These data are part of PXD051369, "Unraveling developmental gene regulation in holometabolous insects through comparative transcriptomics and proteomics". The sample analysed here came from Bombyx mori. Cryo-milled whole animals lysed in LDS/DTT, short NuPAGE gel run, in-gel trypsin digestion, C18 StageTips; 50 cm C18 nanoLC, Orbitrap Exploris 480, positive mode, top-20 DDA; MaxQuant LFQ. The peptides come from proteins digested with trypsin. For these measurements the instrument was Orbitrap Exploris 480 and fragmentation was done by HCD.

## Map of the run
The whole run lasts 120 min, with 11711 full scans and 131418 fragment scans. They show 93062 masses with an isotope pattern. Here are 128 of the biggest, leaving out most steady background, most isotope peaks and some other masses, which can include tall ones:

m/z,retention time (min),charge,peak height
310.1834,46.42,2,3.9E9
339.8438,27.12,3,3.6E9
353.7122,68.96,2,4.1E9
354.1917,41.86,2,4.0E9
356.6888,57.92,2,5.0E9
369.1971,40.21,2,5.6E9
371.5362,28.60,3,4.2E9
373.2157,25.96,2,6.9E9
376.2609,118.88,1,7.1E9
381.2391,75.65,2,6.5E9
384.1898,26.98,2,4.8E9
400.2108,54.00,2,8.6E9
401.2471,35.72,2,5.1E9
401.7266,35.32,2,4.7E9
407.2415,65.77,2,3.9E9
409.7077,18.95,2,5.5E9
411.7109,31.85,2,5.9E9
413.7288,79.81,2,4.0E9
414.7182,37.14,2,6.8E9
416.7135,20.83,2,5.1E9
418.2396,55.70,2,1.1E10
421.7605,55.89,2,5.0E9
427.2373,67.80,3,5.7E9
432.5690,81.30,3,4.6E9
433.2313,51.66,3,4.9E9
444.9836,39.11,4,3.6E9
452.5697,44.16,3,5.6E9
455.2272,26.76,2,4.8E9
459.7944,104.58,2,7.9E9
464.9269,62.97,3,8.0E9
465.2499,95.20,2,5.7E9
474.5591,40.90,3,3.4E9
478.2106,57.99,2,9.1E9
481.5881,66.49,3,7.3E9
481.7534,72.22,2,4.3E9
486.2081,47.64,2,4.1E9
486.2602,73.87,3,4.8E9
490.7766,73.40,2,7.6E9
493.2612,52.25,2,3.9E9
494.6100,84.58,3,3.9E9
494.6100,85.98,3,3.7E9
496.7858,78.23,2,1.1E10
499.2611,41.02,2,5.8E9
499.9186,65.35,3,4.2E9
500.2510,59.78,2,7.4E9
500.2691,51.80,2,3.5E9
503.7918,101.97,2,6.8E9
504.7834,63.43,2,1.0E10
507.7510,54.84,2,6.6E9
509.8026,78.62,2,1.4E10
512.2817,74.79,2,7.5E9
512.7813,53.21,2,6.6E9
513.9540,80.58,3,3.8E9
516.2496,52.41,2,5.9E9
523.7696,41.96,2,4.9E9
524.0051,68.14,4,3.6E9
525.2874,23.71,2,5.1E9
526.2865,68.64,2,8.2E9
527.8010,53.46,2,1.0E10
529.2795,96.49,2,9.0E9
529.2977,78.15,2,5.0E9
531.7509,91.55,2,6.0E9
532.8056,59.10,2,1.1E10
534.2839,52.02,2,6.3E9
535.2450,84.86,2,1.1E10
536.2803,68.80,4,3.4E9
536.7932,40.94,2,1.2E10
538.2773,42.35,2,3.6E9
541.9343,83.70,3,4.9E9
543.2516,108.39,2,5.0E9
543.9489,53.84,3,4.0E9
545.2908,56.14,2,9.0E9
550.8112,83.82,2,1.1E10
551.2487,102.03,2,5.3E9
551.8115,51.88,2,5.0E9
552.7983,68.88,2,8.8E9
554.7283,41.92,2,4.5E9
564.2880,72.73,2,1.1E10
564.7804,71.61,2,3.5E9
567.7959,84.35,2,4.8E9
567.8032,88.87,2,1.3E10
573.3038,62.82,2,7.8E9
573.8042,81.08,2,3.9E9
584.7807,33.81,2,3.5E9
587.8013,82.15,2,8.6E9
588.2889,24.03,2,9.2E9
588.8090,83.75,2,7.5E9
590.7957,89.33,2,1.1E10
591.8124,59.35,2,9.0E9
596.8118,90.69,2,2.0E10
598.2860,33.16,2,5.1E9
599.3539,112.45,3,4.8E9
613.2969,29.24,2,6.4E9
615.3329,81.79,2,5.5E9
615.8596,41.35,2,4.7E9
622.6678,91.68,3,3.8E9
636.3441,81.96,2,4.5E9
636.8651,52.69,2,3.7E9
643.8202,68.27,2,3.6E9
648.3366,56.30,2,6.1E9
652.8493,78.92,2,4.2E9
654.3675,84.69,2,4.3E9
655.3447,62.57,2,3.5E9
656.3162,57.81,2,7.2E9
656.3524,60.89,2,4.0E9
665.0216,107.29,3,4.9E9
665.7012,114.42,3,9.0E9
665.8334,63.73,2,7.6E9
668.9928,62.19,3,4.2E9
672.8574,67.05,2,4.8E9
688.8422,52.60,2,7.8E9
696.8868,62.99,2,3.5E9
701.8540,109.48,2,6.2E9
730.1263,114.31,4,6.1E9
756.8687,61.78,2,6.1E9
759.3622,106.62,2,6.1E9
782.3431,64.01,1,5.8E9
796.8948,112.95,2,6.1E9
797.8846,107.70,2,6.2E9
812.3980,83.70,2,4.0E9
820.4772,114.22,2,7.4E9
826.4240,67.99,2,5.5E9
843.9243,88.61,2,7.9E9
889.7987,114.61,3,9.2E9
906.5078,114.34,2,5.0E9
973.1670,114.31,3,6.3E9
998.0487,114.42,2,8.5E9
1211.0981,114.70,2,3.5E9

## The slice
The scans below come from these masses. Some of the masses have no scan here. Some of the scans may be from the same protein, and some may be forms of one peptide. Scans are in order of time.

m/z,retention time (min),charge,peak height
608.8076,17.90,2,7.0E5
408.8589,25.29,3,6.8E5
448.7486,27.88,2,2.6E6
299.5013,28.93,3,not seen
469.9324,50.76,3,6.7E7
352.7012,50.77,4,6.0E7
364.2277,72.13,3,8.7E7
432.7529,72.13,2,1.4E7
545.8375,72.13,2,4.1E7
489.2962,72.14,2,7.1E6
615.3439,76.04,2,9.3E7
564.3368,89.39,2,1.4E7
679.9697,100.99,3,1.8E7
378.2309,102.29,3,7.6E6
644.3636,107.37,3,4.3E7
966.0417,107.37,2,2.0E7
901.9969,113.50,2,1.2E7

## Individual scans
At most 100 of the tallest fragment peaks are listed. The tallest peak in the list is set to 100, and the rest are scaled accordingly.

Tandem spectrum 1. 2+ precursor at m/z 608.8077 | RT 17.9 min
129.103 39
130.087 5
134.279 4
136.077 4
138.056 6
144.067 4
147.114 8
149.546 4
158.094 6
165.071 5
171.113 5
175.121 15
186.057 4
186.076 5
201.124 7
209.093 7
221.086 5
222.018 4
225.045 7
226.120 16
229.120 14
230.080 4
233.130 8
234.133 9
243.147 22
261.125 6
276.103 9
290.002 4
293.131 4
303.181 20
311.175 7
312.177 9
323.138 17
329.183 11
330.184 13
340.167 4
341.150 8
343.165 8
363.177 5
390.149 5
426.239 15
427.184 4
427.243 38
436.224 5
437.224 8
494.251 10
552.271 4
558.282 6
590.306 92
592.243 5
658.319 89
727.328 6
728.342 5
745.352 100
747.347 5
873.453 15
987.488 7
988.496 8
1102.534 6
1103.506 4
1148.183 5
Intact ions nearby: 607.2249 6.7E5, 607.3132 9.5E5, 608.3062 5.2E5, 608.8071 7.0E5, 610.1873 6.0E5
Proposed peptide: IDNKSPEEQR with an M+1 precursor (high, 99%)
Source protein: T-complex protein 1 subunit eta (A0A8R2APR7)
Fragment matches: y1 +R (175.121) | y2 +Q (303.181) | y5 +PEE (658.319) | y6 +S (745.352) | y7 +K (873.453) | y7^2 (437.224) | y8 +N (987.488) | y8^2 (494.251) | y9 +D (1102.534) | b2 +ID (229.120) | b3 +N (343.165) | b5 +KS (558.282) | y1-17 (158.094) | a2 (201.124) | internal-DN (230.080) | internal-NK (243.147) | y8 isotope (988.496)

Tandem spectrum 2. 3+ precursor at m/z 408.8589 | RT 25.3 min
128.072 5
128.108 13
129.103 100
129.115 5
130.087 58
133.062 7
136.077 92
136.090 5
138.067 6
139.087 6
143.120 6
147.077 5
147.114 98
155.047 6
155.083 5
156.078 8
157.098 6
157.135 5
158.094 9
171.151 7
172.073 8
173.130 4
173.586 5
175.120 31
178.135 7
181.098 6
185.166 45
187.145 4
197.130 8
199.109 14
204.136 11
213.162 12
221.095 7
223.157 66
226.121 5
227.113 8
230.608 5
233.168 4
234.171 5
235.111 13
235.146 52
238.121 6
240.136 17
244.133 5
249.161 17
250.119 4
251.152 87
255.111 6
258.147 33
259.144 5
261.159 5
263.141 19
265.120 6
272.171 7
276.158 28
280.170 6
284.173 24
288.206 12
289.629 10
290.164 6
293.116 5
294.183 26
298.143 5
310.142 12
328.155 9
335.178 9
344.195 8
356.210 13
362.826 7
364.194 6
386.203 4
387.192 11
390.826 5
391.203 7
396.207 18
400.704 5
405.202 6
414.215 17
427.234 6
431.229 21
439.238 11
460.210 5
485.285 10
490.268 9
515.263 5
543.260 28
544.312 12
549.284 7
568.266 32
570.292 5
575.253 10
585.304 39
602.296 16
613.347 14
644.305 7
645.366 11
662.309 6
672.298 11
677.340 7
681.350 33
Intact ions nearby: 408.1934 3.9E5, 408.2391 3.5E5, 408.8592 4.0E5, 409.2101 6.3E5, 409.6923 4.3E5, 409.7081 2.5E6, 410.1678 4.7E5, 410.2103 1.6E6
Proposed peptide: HAHNYYYTR (fairly high, 90%)
Source protein: NADH dehydrogenase [ubiquinone] 1 alpha subcomplex subunit 7 (101746922, A0A8R2ASW7)
Fragment matches: y1 +R (175.120) | y3 +YT (439.238) | y4 +Y (602.296) | b3^2 +HAH (173.586) | b4 +N (460.210) | b4^2 (230.608) | y1-17 (158.094) | y2-17 (259.144) | b3-18 (328.155) | imm R (129.115) | imm Y (136.077)

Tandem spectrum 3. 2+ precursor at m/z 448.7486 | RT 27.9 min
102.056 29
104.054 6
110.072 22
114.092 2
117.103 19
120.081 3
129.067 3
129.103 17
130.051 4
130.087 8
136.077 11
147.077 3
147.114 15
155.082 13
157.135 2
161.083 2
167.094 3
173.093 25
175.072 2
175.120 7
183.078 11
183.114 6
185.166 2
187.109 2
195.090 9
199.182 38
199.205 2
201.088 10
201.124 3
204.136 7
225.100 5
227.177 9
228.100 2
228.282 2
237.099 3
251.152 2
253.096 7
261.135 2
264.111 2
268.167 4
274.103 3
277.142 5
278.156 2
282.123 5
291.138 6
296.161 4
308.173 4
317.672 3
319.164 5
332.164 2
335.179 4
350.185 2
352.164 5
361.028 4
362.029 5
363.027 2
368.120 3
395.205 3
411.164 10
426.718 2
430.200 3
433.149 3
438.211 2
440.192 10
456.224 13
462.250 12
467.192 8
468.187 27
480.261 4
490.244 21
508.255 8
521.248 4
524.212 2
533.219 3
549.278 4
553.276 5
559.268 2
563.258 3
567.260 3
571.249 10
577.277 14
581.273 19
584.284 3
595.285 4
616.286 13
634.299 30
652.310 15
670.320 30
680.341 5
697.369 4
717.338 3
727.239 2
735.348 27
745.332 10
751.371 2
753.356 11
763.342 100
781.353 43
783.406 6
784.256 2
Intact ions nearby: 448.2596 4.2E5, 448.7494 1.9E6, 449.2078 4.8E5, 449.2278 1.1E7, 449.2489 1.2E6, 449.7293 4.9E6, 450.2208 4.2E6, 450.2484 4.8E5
Proposed peptide: LIVDHN[Deamidated]GK (high, 99%)
Source protein: T-complex protein 1 subunit eta (A0A8R2APR7)
Fragment matches: y1 +K (147.114) | y2 +G (204.136) | y3 +N[Deamidated] (319.164) | y4 +H (456.224) | y5 +D (571.249) | y6 +V (670.320) | y7 +I (783.406) | b2 +LI (227.177) | y1-18 (129.103) | y1-17 (130.087) | y2-17 (187.109) | y4-18 (438.211) | y6-18 (652.310) | a2 (199.182) | internal-VDH (352.164) | internal-DHN[Deamidated] (368.120) | internal-VDHN[Deamidated] (467.192) | imm H (110.072)

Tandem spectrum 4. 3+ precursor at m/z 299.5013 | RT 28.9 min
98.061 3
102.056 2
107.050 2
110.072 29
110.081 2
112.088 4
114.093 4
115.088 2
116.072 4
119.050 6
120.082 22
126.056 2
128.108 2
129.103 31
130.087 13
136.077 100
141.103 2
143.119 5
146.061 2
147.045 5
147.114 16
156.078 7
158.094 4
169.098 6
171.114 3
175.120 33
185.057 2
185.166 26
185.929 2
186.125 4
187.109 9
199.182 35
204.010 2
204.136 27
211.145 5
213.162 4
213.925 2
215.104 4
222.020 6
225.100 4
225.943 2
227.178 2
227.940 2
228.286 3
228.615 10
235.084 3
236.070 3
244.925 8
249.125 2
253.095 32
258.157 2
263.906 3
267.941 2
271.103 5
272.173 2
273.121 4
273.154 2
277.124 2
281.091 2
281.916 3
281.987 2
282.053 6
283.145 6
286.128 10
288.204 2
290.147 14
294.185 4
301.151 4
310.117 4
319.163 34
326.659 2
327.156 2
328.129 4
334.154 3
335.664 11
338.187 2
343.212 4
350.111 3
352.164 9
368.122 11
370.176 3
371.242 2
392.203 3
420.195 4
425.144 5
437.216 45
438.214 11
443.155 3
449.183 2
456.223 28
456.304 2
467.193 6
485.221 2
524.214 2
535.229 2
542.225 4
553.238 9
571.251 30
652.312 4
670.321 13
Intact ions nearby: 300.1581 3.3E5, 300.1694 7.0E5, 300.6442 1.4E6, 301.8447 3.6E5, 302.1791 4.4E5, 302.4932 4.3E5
The same neutral mass as scan 3, in a different charge state. Shared peaks include that scan's b2, y1, y2, y3, y4, y5 and y6.
Proposed peptide: LIVDHN[Deamidated]GK (high, 99%)
Source protein: T-complex protein 1 subunit eta (A0A8R2APR7)
Fragment matches: y1 +K (147.114) | y2 +G (204.136) | y3 +N[Deamidated] (319.163) | y4 +H (456.223) | y4^2 (228.615) | y5 +D (571.251) | y5^2 (286.128) | y6 +V (670.321) | y6^2 (335.664) | y7^2 +I (392.203) | b2 +LI (227.178) | y1-18 (129.103) | y1-17 (130.087) | y2-18 (186.125) | y2-17 (187.109) | y3-18 (301.151) | y4-18 (438.214) | y5-18 (553.238) | y5-18^2 (277.124) | y6-18 (652.312) | y6-18^2 (326.659) | a2 (199.182) | internal-HN[Deamidated]G (310.117) | internal-VDH (352.164) | internal-DHN[Deamidated] (368.122) | internal-DHN[Deamidated]G (425.144) | internal-VDHN[Deamidated] (467.193) | imm H (110.072)

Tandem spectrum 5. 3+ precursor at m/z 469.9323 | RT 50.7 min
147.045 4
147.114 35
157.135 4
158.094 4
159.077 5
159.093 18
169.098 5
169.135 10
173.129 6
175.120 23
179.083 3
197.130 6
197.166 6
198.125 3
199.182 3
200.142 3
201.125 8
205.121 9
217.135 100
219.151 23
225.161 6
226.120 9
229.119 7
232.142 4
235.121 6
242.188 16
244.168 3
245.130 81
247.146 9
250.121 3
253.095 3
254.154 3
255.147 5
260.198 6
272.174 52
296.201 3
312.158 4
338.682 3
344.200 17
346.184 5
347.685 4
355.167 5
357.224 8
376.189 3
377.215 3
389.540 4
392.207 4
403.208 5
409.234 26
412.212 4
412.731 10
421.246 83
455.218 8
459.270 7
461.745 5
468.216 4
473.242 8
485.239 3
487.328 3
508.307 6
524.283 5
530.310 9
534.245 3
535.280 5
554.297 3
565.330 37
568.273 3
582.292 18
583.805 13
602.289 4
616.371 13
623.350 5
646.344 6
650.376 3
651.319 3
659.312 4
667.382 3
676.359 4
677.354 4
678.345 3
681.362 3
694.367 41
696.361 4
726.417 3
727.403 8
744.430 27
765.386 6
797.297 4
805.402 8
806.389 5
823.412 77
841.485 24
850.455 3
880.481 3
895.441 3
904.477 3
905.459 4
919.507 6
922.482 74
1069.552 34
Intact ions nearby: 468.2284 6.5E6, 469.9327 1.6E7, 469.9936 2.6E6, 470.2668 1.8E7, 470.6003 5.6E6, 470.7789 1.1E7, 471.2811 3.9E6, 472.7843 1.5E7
Proposed peptide: LKPFVEEGVHPR (high, 99%)
Source protein: T-complex protein 1 subunit eta (A0A8R2APR7)
Fragment matches: y1 +R (175.120) | y2 +P (272.174) | y3 +H (409.234) | y3^2 (205.121) | y4 +V (508.307) | y5 +G (565.330) | y6 +E (694.367) | y6^2 (347.685) | y7 +E (823.412) | y7^2 (412.212) | y8 +V (922.482) | y8^2 (461.745) | y9 +F (1069.552) | y9^2 (535.280) | y10^2 +P (583.805) | y10^3 (389.540) | b2 +LK (242.188) | y1-17 (158.094) | y2-17 (255.147) | y3-17 (392.207) | y6-18 (676.359) | y6-18^2 (338.682) | y7-18 (805.402) | y7-17 (806.389) | y7-18^2 (403.208) | y8-18 (904.477) | y8-17 (905.459) | b2-17 (225.161) | internal-PFV (344.200) | internal-FVE (376.189) | internal-PFVE (473.242) | internal-PFVEE (602.289) | internal-PFVEEG (659.312)

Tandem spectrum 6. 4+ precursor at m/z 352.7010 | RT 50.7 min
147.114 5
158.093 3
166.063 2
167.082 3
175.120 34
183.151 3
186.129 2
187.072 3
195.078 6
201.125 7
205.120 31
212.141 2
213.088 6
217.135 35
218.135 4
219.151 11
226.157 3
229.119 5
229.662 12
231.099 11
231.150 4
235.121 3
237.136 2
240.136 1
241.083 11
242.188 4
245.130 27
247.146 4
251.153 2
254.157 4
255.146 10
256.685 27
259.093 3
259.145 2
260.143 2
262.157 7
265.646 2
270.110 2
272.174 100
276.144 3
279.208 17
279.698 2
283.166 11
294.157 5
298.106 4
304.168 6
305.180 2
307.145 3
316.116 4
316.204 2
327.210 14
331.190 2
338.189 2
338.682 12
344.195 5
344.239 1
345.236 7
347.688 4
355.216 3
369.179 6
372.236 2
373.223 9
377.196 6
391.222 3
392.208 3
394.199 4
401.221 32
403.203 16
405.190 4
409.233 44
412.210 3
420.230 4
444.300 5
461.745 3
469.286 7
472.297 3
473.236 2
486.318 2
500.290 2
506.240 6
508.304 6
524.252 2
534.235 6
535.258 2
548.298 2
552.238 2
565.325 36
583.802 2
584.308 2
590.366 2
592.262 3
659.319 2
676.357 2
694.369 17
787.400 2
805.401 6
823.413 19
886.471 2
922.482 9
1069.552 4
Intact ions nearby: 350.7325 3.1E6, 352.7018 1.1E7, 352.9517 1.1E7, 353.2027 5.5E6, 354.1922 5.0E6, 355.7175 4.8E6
Same neutral mass as scan 5, in a different charge state and at about the same time. The peaks in common include scan 5's y6, y6^2, y7, y7^2, y8, y8^2, y9 and y10^2.
Proposed peptide: LKPFVEEGVHPR (high, 99%)
Source protein: T-complex protein 1 subunit eta (A0A8R2APR7)
Fragment matches: y1 +R (175.120) | y2 +P (272.174) | y3 +H (409.233) | y3^2 (205.120) | y4 +V (508.304) | y5 +G (565.325) | y5^2 (283.166) | y6 +E (694.369) | y6^2 (347.688) | y7 +E (823.413) | y7^2 (412.210) | y8 +V (922.482) | y8^2 (461.745) | y9 +F (1069.552) | y10^2 +P (583.802) | b2 +LK (242.188) | y1-17 (158.093) | y2-17 (255.146) | y3-18 (391.222) | y3-17 (392.208) | y5-17 (548.298) | y6-18 (676.357) | y6-18^2 (338.682) | y7-18 (805.401) | y7-18^2 (403.203) | b4-17 (469.286) | internal-EG (187.072) | internal-VE-28 (201.125) | internal-PF-28 (217.135) | internal-FV-28 (219.151) | internal-KP (226.157) | internal-VE (229.119) | internal-EE-28 (231.099) | internal-HP (235.121) | internal-VH (237.136) | internal-EE-18 (241.083) | internal-PF (245.130) | internal-FV (247.146) | internal-EE (259.093) | internal-GVH (294.157) | internal-EEG-18 (298.106) | internal-EEG (316.116) | internal-KPF (373.223) | internal-KPFV (472.297) | y10^2 isotope (584.308)

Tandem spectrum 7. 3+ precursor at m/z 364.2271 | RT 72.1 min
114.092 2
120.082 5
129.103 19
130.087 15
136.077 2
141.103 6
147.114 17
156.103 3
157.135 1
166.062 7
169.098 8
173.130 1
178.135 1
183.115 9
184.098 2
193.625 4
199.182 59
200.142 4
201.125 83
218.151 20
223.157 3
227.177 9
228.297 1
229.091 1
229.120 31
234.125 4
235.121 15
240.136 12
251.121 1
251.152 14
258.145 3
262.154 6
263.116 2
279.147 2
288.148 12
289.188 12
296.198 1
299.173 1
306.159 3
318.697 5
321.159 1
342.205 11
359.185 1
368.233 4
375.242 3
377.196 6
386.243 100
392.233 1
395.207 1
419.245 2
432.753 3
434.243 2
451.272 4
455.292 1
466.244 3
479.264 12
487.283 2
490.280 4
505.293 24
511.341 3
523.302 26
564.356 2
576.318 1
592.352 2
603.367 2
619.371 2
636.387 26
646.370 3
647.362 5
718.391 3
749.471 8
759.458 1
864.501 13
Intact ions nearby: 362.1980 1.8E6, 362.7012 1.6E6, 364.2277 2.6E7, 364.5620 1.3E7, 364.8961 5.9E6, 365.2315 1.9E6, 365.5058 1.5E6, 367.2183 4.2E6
Proposed peptide: LLDIIHPAAK (high, 99%)
Source protein: T-complex protein 1 subunit eta (A0A8R2APR7)
Fragment matches: y1 +K (147.114) | y2 +A (218.151) | y3 +A (289.188) | y4 +P (386.243) | y4^2 (193.625) | y5 +H (523.302) | y5^2 (262.154) | y6 +I (636.387) | y6^2 (318.697) | y7 +I (749.471) | y7^2 (375.242) | y8 +D (864.501) | y8^2 (432.753) | b2 +LL (227.177) | b3 +D (342.205) | b4 +I (455.292) | y1-18 (129.103) | y1-17 (130.087) | y2-18 (200.142) | y2-17 (201.125) | y4-18 (368.233) | a2 (199.182) | internal-PA-28 (141.103) | internal-PA (169.098) | internal-IH-28 (223.157) | internal-LD (229.120) | internal-HP (235.121) | internal-PAA (240.136) | internal-IH (251.152) | internal-HPA (306.159) | internal-HPAA (377.196) | internal-IHPA (419.245) | internal-DIIH (479.264)

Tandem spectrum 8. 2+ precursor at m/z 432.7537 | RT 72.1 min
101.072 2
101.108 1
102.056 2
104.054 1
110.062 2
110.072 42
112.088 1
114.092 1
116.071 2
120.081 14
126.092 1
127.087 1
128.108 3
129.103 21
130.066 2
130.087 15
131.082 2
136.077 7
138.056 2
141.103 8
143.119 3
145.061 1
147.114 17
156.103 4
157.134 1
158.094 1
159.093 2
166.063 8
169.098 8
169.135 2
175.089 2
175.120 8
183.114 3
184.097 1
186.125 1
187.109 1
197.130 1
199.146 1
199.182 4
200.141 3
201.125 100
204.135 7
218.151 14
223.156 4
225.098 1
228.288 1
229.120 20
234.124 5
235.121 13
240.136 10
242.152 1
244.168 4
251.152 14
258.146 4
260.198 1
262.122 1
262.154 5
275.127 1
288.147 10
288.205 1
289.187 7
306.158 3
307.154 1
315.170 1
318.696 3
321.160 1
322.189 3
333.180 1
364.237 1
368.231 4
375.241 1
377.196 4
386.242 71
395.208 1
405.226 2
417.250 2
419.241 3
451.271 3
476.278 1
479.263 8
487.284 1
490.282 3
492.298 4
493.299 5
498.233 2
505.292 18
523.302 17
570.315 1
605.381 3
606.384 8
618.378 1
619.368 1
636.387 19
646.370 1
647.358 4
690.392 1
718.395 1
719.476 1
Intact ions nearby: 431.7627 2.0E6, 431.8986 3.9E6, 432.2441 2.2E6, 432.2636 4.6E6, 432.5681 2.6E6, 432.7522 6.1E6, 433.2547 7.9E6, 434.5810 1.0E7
Compared with scan 7, this peptide measures about 226.17 Da lighter. The two peak together, so the shorter may have broken off the longer in the ion source. Recurring here: that scan's y2, y3, y4, y5, y5^2, y6, y6^2 and y7^2. Moved by the same mass: that scan's b4 to 229.120 (b2 here).
Proposed peptide: DIIHPAAK (high, 99%)
Source protein: T-complex protein 1 subunit eta (A0A8R2APR7)
Fragment matches: y1 +K (147.114) | y2 +A (218.151) | y3 +A (289.187) | y4 +P (386.242) | y5 +H (523.302) | y5^2 (262.154) | y6 +I (636.387) | y6^2 (318.696) | y7^2 +I (375.241) | b2 +DI (229.120) | b4 +IH (479.263) | b4^2 (240.136) | b6 +PA (647.358) | b7 +A (718.395) | y1-18 (129.103) | y1-17 (130.087) | y2-18 (200.141) | y4-18 (368.231) | y6-17 (619.368) | a2 (201.125) | a4 (451.271) | internal-PA-28 (141.103) | internal-PA (169.098) | internal-IH-28 (223.156) | internal-HP (235.121) | internal-IH (251.152) | internal-HPA (306.158) | internal-IIH (364.237) | internal-HPAA (377.196) | internal-IHPA (419.241) | imm K (101.108) | imm H (110.072)

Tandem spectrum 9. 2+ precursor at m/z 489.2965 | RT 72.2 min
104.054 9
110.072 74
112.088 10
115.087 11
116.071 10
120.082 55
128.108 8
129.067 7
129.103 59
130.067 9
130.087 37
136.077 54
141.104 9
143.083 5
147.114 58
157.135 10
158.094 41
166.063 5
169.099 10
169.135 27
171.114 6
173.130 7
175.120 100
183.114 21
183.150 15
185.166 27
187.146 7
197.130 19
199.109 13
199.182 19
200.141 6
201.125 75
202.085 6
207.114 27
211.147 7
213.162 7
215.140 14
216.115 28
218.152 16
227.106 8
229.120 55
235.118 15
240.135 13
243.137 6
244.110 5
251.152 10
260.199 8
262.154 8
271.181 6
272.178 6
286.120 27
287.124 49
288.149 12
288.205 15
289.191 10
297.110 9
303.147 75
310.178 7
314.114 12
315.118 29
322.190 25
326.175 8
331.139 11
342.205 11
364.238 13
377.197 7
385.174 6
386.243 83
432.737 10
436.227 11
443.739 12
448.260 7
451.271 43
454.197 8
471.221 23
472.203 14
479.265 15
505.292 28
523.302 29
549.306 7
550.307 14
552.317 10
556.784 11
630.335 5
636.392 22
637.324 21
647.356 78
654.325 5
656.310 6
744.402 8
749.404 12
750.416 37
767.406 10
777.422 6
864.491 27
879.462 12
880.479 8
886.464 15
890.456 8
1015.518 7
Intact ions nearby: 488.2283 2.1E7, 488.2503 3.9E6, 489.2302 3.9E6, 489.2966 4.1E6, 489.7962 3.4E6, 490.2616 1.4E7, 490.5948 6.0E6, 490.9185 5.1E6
Against scan 7, the neutral mass is about 113.08 Da lighter. The two peak together, so the shorter may have broken off the longer in the ion source. The peaks in common include scan 7's y1, y2, y3, y4, y5, y5^2 and y6. Shifted by that mass: scan 7's b3 to 229.120 (b2 here), b4 to 342.205 (b3 here).
Proposed peptide: LDIIHPAAK (high, 99%)
Source protein: T-complex protein 1 subunit eta (A0A8R2APR7)
Fragment matches: y1 +K (147.114) | y2 +A (218.152) | y3 +A (289.191) | y4 +P (386.243) | y5 +H (523.302) | y5^2 (262.154) | y6 +I (636.392) | b2 +LD (229.120) | b3 +I (342.205) | y1-18 (129.103) | y1-17 (130.087) | y2-18 (200.141) | y3-18 (271.181) | a2 (201.125) | internal-PAA (240.135) | internal-IIH (364.238) | internal-HPAA (377.197) | internal-DIIH (479.265) | imm H (110.072)

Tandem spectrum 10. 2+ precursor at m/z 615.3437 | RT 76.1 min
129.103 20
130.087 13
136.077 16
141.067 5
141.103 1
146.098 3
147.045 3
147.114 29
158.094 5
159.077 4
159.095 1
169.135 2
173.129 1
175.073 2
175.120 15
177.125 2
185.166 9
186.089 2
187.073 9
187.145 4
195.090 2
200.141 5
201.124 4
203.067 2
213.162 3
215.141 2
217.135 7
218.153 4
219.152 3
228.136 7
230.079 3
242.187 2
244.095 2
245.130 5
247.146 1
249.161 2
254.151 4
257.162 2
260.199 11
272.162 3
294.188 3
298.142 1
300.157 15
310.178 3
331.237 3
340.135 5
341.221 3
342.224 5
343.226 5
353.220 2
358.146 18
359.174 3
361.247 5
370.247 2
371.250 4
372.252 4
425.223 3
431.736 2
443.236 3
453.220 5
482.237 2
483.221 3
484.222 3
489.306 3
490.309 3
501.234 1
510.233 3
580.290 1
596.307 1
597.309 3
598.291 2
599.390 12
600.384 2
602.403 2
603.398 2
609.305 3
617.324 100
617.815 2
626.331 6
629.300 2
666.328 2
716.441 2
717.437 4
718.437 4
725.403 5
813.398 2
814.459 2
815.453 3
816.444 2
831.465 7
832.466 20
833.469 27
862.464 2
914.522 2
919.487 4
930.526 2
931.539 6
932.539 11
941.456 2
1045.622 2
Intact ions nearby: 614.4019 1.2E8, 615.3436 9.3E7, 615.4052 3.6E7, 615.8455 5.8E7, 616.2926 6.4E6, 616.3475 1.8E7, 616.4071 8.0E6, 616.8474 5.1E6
Proposed peptide: unidentified

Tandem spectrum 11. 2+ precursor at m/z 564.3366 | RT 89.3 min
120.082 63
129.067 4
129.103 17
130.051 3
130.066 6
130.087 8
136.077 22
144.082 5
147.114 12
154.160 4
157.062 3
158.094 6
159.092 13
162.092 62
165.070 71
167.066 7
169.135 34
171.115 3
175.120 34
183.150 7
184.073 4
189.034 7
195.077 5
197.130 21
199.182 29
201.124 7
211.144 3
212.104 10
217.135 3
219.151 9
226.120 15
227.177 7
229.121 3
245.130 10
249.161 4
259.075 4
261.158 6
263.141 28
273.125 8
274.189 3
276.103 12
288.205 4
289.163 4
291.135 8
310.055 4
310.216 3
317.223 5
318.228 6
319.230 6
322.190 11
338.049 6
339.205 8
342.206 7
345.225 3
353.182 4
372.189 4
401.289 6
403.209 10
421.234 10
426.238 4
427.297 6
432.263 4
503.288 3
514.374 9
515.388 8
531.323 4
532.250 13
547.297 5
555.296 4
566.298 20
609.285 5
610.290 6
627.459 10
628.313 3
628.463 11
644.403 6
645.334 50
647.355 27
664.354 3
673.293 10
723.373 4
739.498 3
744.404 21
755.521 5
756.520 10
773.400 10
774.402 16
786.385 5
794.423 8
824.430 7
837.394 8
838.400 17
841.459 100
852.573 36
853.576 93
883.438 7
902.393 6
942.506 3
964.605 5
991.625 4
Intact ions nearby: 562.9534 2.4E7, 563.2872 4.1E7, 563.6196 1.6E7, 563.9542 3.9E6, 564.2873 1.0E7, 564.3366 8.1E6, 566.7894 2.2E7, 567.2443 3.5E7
Proposed peptide: M[Oxidation]QPQILLLR (fairly high, 90%)
Source protein: T-complex protein 1 subunit eta (A0A8R2APR7)
Fragment matches: y1 +R (175.120) | y2 +L (288.205) | y3 +L (401.289) | y4 +L (514.374) | y5 +I (627.459) | y6 +Q (755.521) | y7 +P (852.573) | b2 +M[Oxidation]Q (276.103) | y1-17 (158.094) | b2-64 (212.104) | b2-17 (259.075)

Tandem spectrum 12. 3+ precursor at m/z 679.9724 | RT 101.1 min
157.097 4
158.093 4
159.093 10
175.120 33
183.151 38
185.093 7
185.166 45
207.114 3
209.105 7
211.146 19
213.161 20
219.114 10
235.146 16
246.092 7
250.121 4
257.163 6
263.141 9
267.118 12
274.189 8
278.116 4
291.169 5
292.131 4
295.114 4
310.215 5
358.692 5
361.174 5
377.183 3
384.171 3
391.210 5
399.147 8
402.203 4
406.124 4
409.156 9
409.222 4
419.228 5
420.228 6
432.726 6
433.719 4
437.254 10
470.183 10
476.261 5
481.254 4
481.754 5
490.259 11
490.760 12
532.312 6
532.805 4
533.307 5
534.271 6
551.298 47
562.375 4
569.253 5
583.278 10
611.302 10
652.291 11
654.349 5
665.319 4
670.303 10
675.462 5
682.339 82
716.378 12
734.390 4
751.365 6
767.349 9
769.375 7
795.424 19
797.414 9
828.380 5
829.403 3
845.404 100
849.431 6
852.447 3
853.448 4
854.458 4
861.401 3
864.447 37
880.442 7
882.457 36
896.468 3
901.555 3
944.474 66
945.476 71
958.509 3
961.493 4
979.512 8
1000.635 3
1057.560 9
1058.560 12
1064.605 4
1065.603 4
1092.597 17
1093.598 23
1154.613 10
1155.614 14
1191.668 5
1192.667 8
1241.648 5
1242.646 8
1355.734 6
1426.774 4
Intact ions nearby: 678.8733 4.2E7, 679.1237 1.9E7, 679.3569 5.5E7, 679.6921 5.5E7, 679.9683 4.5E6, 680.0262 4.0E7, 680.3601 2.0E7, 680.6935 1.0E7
Proposed peptide: unknown

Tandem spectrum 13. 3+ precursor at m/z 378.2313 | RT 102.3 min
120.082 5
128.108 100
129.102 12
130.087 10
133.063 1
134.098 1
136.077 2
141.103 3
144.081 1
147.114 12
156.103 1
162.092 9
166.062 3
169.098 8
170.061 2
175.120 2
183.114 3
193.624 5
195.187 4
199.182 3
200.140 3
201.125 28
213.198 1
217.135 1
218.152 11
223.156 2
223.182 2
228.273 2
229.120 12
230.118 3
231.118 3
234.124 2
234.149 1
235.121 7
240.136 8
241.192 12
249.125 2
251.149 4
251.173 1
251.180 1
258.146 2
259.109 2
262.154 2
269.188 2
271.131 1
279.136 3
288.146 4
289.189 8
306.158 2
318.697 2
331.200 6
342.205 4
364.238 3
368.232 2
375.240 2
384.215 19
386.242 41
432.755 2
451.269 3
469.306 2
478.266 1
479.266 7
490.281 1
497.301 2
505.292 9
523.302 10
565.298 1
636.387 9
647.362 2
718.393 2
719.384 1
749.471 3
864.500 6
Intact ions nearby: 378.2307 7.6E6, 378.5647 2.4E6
Against scan 7, the neutral mass is about 42.01 Da heavier. Recurring here: that scan's y5, y5^2, y6, y6^2, y7, y7^2, y8 and y8^2. Shifted by that mass: scan 7's b2 to 269.188, b3 to 384.215, b4 to 497.301.
Proposed peptide: [Acetyl]-LLDIIHPAAK (fairly high, 90%)
Source protein: T-complex protein 1 subunit eta (A0A8R2APR7)
Fragment matches: y1 +K (147.114) | y2 +A (218.152) | y3 +A (289.189) | y4 +P (386.242) | y4^2 (193.624) | y5 +H (523.302) | y5^2 (262.154) | y6 +I (636.387) | y6^2 (318.697) | y7 +I (749.471) | y7^2 (375.240) | y8 +D (864.500) | y8^2 (432.755) | b1 +[Acetyl]-L (156.103) | b2 +L (269.188) | b3 +D (384.215) | b4 +I (497.301) | y1-18 (129.102) | y1-17 (130.087) | y2-18 (200.140) | y2-17 (201.125) | y4-18 (368.232) | b2-18 (251.180) | a1 (128.108) | a2 (241.192) | a4 (469.306) | internal-PA-28 (141.103) | internal-PA (169.098) | internal-IH-28 (223.156) | internal-LD (229.120) | internal-HP (235.121) | internal-PAA (240.136) | internal-IH (251.149) | internal-HPA (306.158) | internal-LDI (342.205) | internal-IIH (364.238) | internal-DIIH (479.266)

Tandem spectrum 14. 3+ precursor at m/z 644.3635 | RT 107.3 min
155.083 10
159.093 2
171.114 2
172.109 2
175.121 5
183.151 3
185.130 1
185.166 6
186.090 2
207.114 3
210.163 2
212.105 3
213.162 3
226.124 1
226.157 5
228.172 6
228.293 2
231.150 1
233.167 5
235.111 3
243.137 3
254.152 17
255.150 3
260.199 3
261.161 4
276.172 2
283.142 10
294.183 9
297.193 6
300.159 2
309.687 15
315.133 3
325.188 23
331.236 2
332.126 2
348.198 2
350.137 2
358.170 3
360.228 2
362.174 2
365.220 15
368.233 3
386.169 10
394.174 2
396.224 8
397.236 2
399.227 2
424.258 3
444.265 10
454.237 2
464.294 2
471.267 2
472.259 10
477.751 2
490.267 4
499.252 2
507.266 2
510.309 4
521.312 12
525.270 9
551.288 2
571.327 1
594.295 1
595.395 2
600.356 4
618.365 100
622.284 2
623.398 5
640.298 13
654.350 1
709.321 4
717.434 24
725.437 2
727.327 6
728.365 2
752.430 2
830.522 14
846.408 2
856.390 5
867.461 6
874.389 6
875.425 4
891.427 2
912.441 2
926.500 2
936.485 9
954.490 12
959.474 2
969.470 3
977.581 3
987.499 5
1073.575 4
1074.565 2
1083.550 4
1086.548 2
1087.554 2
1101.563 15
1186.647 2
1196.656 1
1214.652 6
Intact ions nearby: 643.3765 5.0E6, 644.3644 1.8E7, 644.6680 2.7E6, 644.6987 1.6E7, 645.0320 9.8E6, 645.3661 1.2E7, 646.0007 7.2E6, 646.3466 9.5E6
Proposed peptide: KVPGGALEDSFLVPGVAFK (high, 99%)
Source protein: T-complex protein 1 subunit eta (A0A8R2APR7)
Fragment matches: y2 +FK (294.183) | y3 +A (365.220) | y4 +V (464.294) | y5 +G (521.312) | y5^2 (261.161) | y6 +P (618.365) | y6^2 (309.687) | y7 +V (717.434) | y8 +L (830.522) | y9 +F (977.581) | b2 +KV (228.172) | b6 (510.309) | b7 +L (623.398) | b8 +E (752.430) | b9 +D (867.461) | b10 +S (954.490) | b10^2 (477.751) | b11 +F (1101.563) | b11^2 (551.288) | b12 +L (1214.652) | y2-18 (276.172) | y3-17 (348.198) | b2-18 (210.163) | b10-18 (936.485) | b11-18 (1083.550) | a7 (595.395) | a10 (926.500) | a11 (1073.575) | a12 (1186.647) | internal-PG (155.083) | internal-VA (171.114) | internal-AL (185.130) | internal-LV-28 (185.166) | internal-GGA (186.090) | internal-SF-28 (207.114) | internal-PGG (212.105) | internal-LV (213.162) | internal-SF (235.111) | internal-LE (243.137) | internal-VPG (254.152) | internal-PGGA (283.142) | internal-PGVA (325.188) | internal-DSF-18 (332.126) | internal-DSF (350.137) | internal-FLV (360.228) | internal-PGGAL (396.224) | internal-PGVAF (472.259) | internal-PGGALE (525.270)

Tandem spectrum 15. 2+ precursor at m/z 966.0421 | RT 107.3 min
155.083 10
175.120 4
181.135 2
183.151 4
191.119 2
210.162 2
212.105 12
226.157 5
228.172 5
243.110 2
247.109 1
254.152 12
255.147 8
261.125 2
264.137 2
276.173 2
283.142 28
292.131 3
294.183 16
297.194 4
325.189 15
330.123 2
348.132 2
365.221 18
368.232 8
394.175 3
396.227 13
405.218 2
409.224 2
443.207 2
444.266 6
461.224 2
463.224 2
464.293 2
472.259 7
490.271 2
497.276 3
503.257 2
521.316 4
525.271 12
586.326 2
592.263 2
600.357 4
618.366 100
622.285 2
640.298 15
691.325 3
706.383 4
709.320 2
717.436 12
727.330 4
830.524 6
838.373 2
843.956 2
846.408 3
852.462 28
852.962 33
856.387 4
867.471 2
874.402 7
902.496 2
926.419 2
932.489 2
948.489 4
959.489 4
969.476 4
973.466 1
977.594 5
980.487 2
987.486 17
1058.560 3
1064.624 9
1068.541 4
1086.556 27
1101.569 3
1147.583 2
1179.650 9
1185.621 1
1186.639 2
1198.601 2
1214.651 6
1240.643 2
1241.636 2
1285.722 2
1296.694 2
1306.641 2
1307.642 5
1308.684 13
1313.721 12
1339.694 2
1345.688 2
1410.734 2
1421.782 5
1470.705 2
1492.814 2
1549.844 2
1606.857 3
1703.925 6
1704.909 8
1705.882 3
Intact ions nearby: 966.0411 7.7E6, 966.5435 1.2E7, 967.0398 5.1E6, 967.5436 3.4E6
The same neutral mass as scan 14, at another charge and at about the same time. Shared peaks include scan 14's y2, y3, y4, y5, y6, y7, y8 and y9.
Proposed peptide: KVPGGALEDSFLVPGVAFK (high, 99%)
Source protein: T-complex protein 1 subunit eta (A0A8R2APR7)
Fragment matches: y2 +FK (294.183) | y3 +A (365.221) | y4 +V (464.293) | y5 +G (521.316) | y6 +P (618.366) | y7 +V (717.436) | y8 +L (830.524) | y9 +F (977.594) | y10 +S (1064.624) | y11 +D (1179.650) | y12 +E (1308.684) | y13 +L (1421.782) | y14 +A (1492.814) | y15 +G (1549.844) | y16 +G (1606.857) | y17 +P (1703.925) | y17^2 (852.462) | b2 +KV (228.172) | b9 (867.471) | b11 +SF (1101.569) | b12 +L (1214.651) | b13 +V (1313.721) | y2-18 (276.173) | y17-17^2 (843.956) | b2-18 (210.162) | b13-17 (1296.694) | a13 (1285.722) | internal-PG (155.083) | internal-PGG (212.105) | internal-VPG (254.152) | internal-PGGA (283.142) | internal-PGVA (325.189) | internal-PGGAL (396.227) | internal-DSFL (463.224) | internal-PGVAF (472.259) | internal-PGGALE (525.271) | y17^2 isotope (852.962)

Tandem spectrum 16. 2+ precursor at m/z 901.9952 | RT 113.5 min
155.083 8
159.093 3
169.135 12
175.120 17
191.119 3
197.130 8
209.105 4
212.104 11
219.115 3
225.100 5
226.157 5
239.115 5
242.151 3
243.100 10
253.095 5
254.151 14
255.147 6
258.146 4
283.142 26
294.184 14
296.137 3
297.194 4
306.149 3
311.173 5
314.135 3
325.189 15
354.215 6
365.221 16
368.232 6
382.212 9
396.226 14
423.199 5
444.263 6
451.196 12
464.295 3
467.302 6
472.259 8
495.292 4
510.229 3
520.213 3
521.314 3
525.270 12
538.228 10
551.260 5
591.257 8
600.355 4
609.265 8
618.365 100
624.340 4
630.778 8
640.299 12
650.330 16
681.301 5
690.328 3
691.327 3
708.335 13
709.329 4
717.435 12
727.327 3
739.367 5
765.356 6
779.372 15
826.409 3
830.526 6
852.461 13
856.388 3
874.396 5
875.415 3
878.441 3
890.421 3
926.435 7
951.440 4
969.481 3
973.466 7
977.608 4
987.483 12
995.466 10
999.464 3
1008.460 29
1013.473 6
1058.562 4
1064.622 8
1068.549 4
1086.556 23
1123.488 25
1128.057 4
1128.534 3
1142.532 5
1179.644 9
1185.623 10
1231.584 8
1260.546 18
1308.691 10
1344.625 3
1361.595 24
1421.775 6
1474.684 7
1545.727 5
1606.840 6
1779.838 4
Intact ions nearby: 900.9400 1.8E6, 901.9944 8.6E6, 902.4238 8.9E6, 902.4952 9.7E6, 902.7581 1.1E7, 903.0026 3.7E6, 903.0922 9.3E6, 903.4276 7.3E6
Relative to scan 14, this peptide measures about 128.09 Da lighter. The peaks in common include scan 14's y2, y3, y4, y5, y6, y7 and y8. Shifted by that mass: scan 14's b6 to 382.212 (b5 here), b7 to 495.292 (b6 here), b8 to 624.340 (b7 here), b9 to 739.367 (b8 here), b10 to 826.409 (b9 here).
Proposed peptide: VPGGALEDSFLVPGVAFK (high, 99%)
Source protein: T-complex protein 1 subunit eta (A0A8R2APR7)
Fragment matches: y2 +FK (294.184) | y3 +A (365.221) | y4 +V (464.295) | y5 +G (521.314) | y6 +P (618.365) | y7 +V (717.435) | y8 +L (830.526) | y10 +SF (1064.622) | y11 +D (1179.644) | y12 +E (1308.691) | y13 +L (1421.775) | y16 +GGA (1606.840) | y17^2 +P (852.461) | b2 +VP (197.130) | b3 +G (254.151) | b4 +G (311.173) | b5 +A (382.212) | b6 +L (495.292) | b7 +E (624.340) | b8 +D (739.367) | b9 +S (826.409) | b10 +F (973.466) | b11 +L (1086.556) | b12 +V (1185.623) | b11-18 (1068.549) | a2 (169.135) | a3 (226.157) | a5 (354.215) | a6 (467.302) | a11 (1058.562) | internal-PGG (212.104) | internal-GAL (242.151) | internal-PGGA (283.142) | internal-PGVA (325.189) | internal-PGGAL (396.226) | internal-PGVAF (472.259) | internal-PGGALE (525.270)

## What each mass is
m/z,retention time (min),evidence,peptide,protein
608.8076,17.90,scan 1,IDNKSPEEQR with an M+1 precursor,T-complex protein 1 subunit eta (A0A8R2APR7)
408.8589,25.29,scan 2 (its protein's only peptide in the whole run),HAHNYYYTR,NADH dehydrogenase [ubiquinone] 1 alpha subcomplex subunit 7 (A0A8R2ASW7) (rests on one peptide)
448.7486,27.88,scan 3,LIVDHN[Deamidated]GK,T-complex protein 1 subunit eta (A0A8R2APR7)
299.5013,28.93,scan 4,LIVDHN[Deamidated]GK,T-complex protein 1 subunit eta (A0A8R2APR7)
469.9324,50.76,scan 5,LKPFVEEGVHPR,T-complex protein 1 subunit eta (A0A8R2APR7)
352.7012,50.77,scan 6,LKPFVEEGVHPR,T-complex protein 1 subunit eta (A0A8R2APR7)
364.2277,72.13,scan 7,LLDIIHPAAK,T-complex protein 1 subunit eta (A0A8R2APR7)
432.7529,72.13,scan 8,DIIHPAAK,T-complex protein 1 subunit eta (A0A8R2APR7)
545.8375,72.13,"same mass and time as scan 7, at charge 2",LLDIIHPAAK,T-complex protein 1 subunit eta (A0A8R2APR7)
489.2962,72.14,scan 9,LDIIHPAAK,T-complex protein 1 subunit eta (A0A8R2APR7)
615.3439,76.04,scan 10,unknown,-
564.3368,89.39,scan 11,M[Oxidation]QPQILLLR,T-complex protein 1 subunit eta (A0A8R2APR7)
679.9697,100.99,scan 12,unknown,-
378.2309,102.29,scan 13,[Acetyl]-LLDIIHPAAK,T-complex protein 1 subunit eta (A0A8R2APR7)
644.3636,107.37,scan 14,KVPGGALEDSFLVPGVAFK,T-complex protein 1 subunit eta (A0A8R2APR7)
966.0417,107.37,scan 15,KVPGGALEDSFLVPGVAFK,T-complex protein 1 subunit eta (A0A8R2APR7)
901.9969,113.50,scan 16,VPGGALEDSFLVPGVAFK,T-complex protein 1 subunit eta (A0A8R2APR7)

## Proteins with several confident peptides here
- Scans 1, 3, 4, 5, 6, 7, 8, 9, 11, 13, 14, 15 and 16: 9 peptides of T-complex protein 1 subunit eta (A0A8R2APR7). These scans cover residues 1-9, 47-54, 67-76, 107-118, 142-151 and 199-217 of its 542 residues.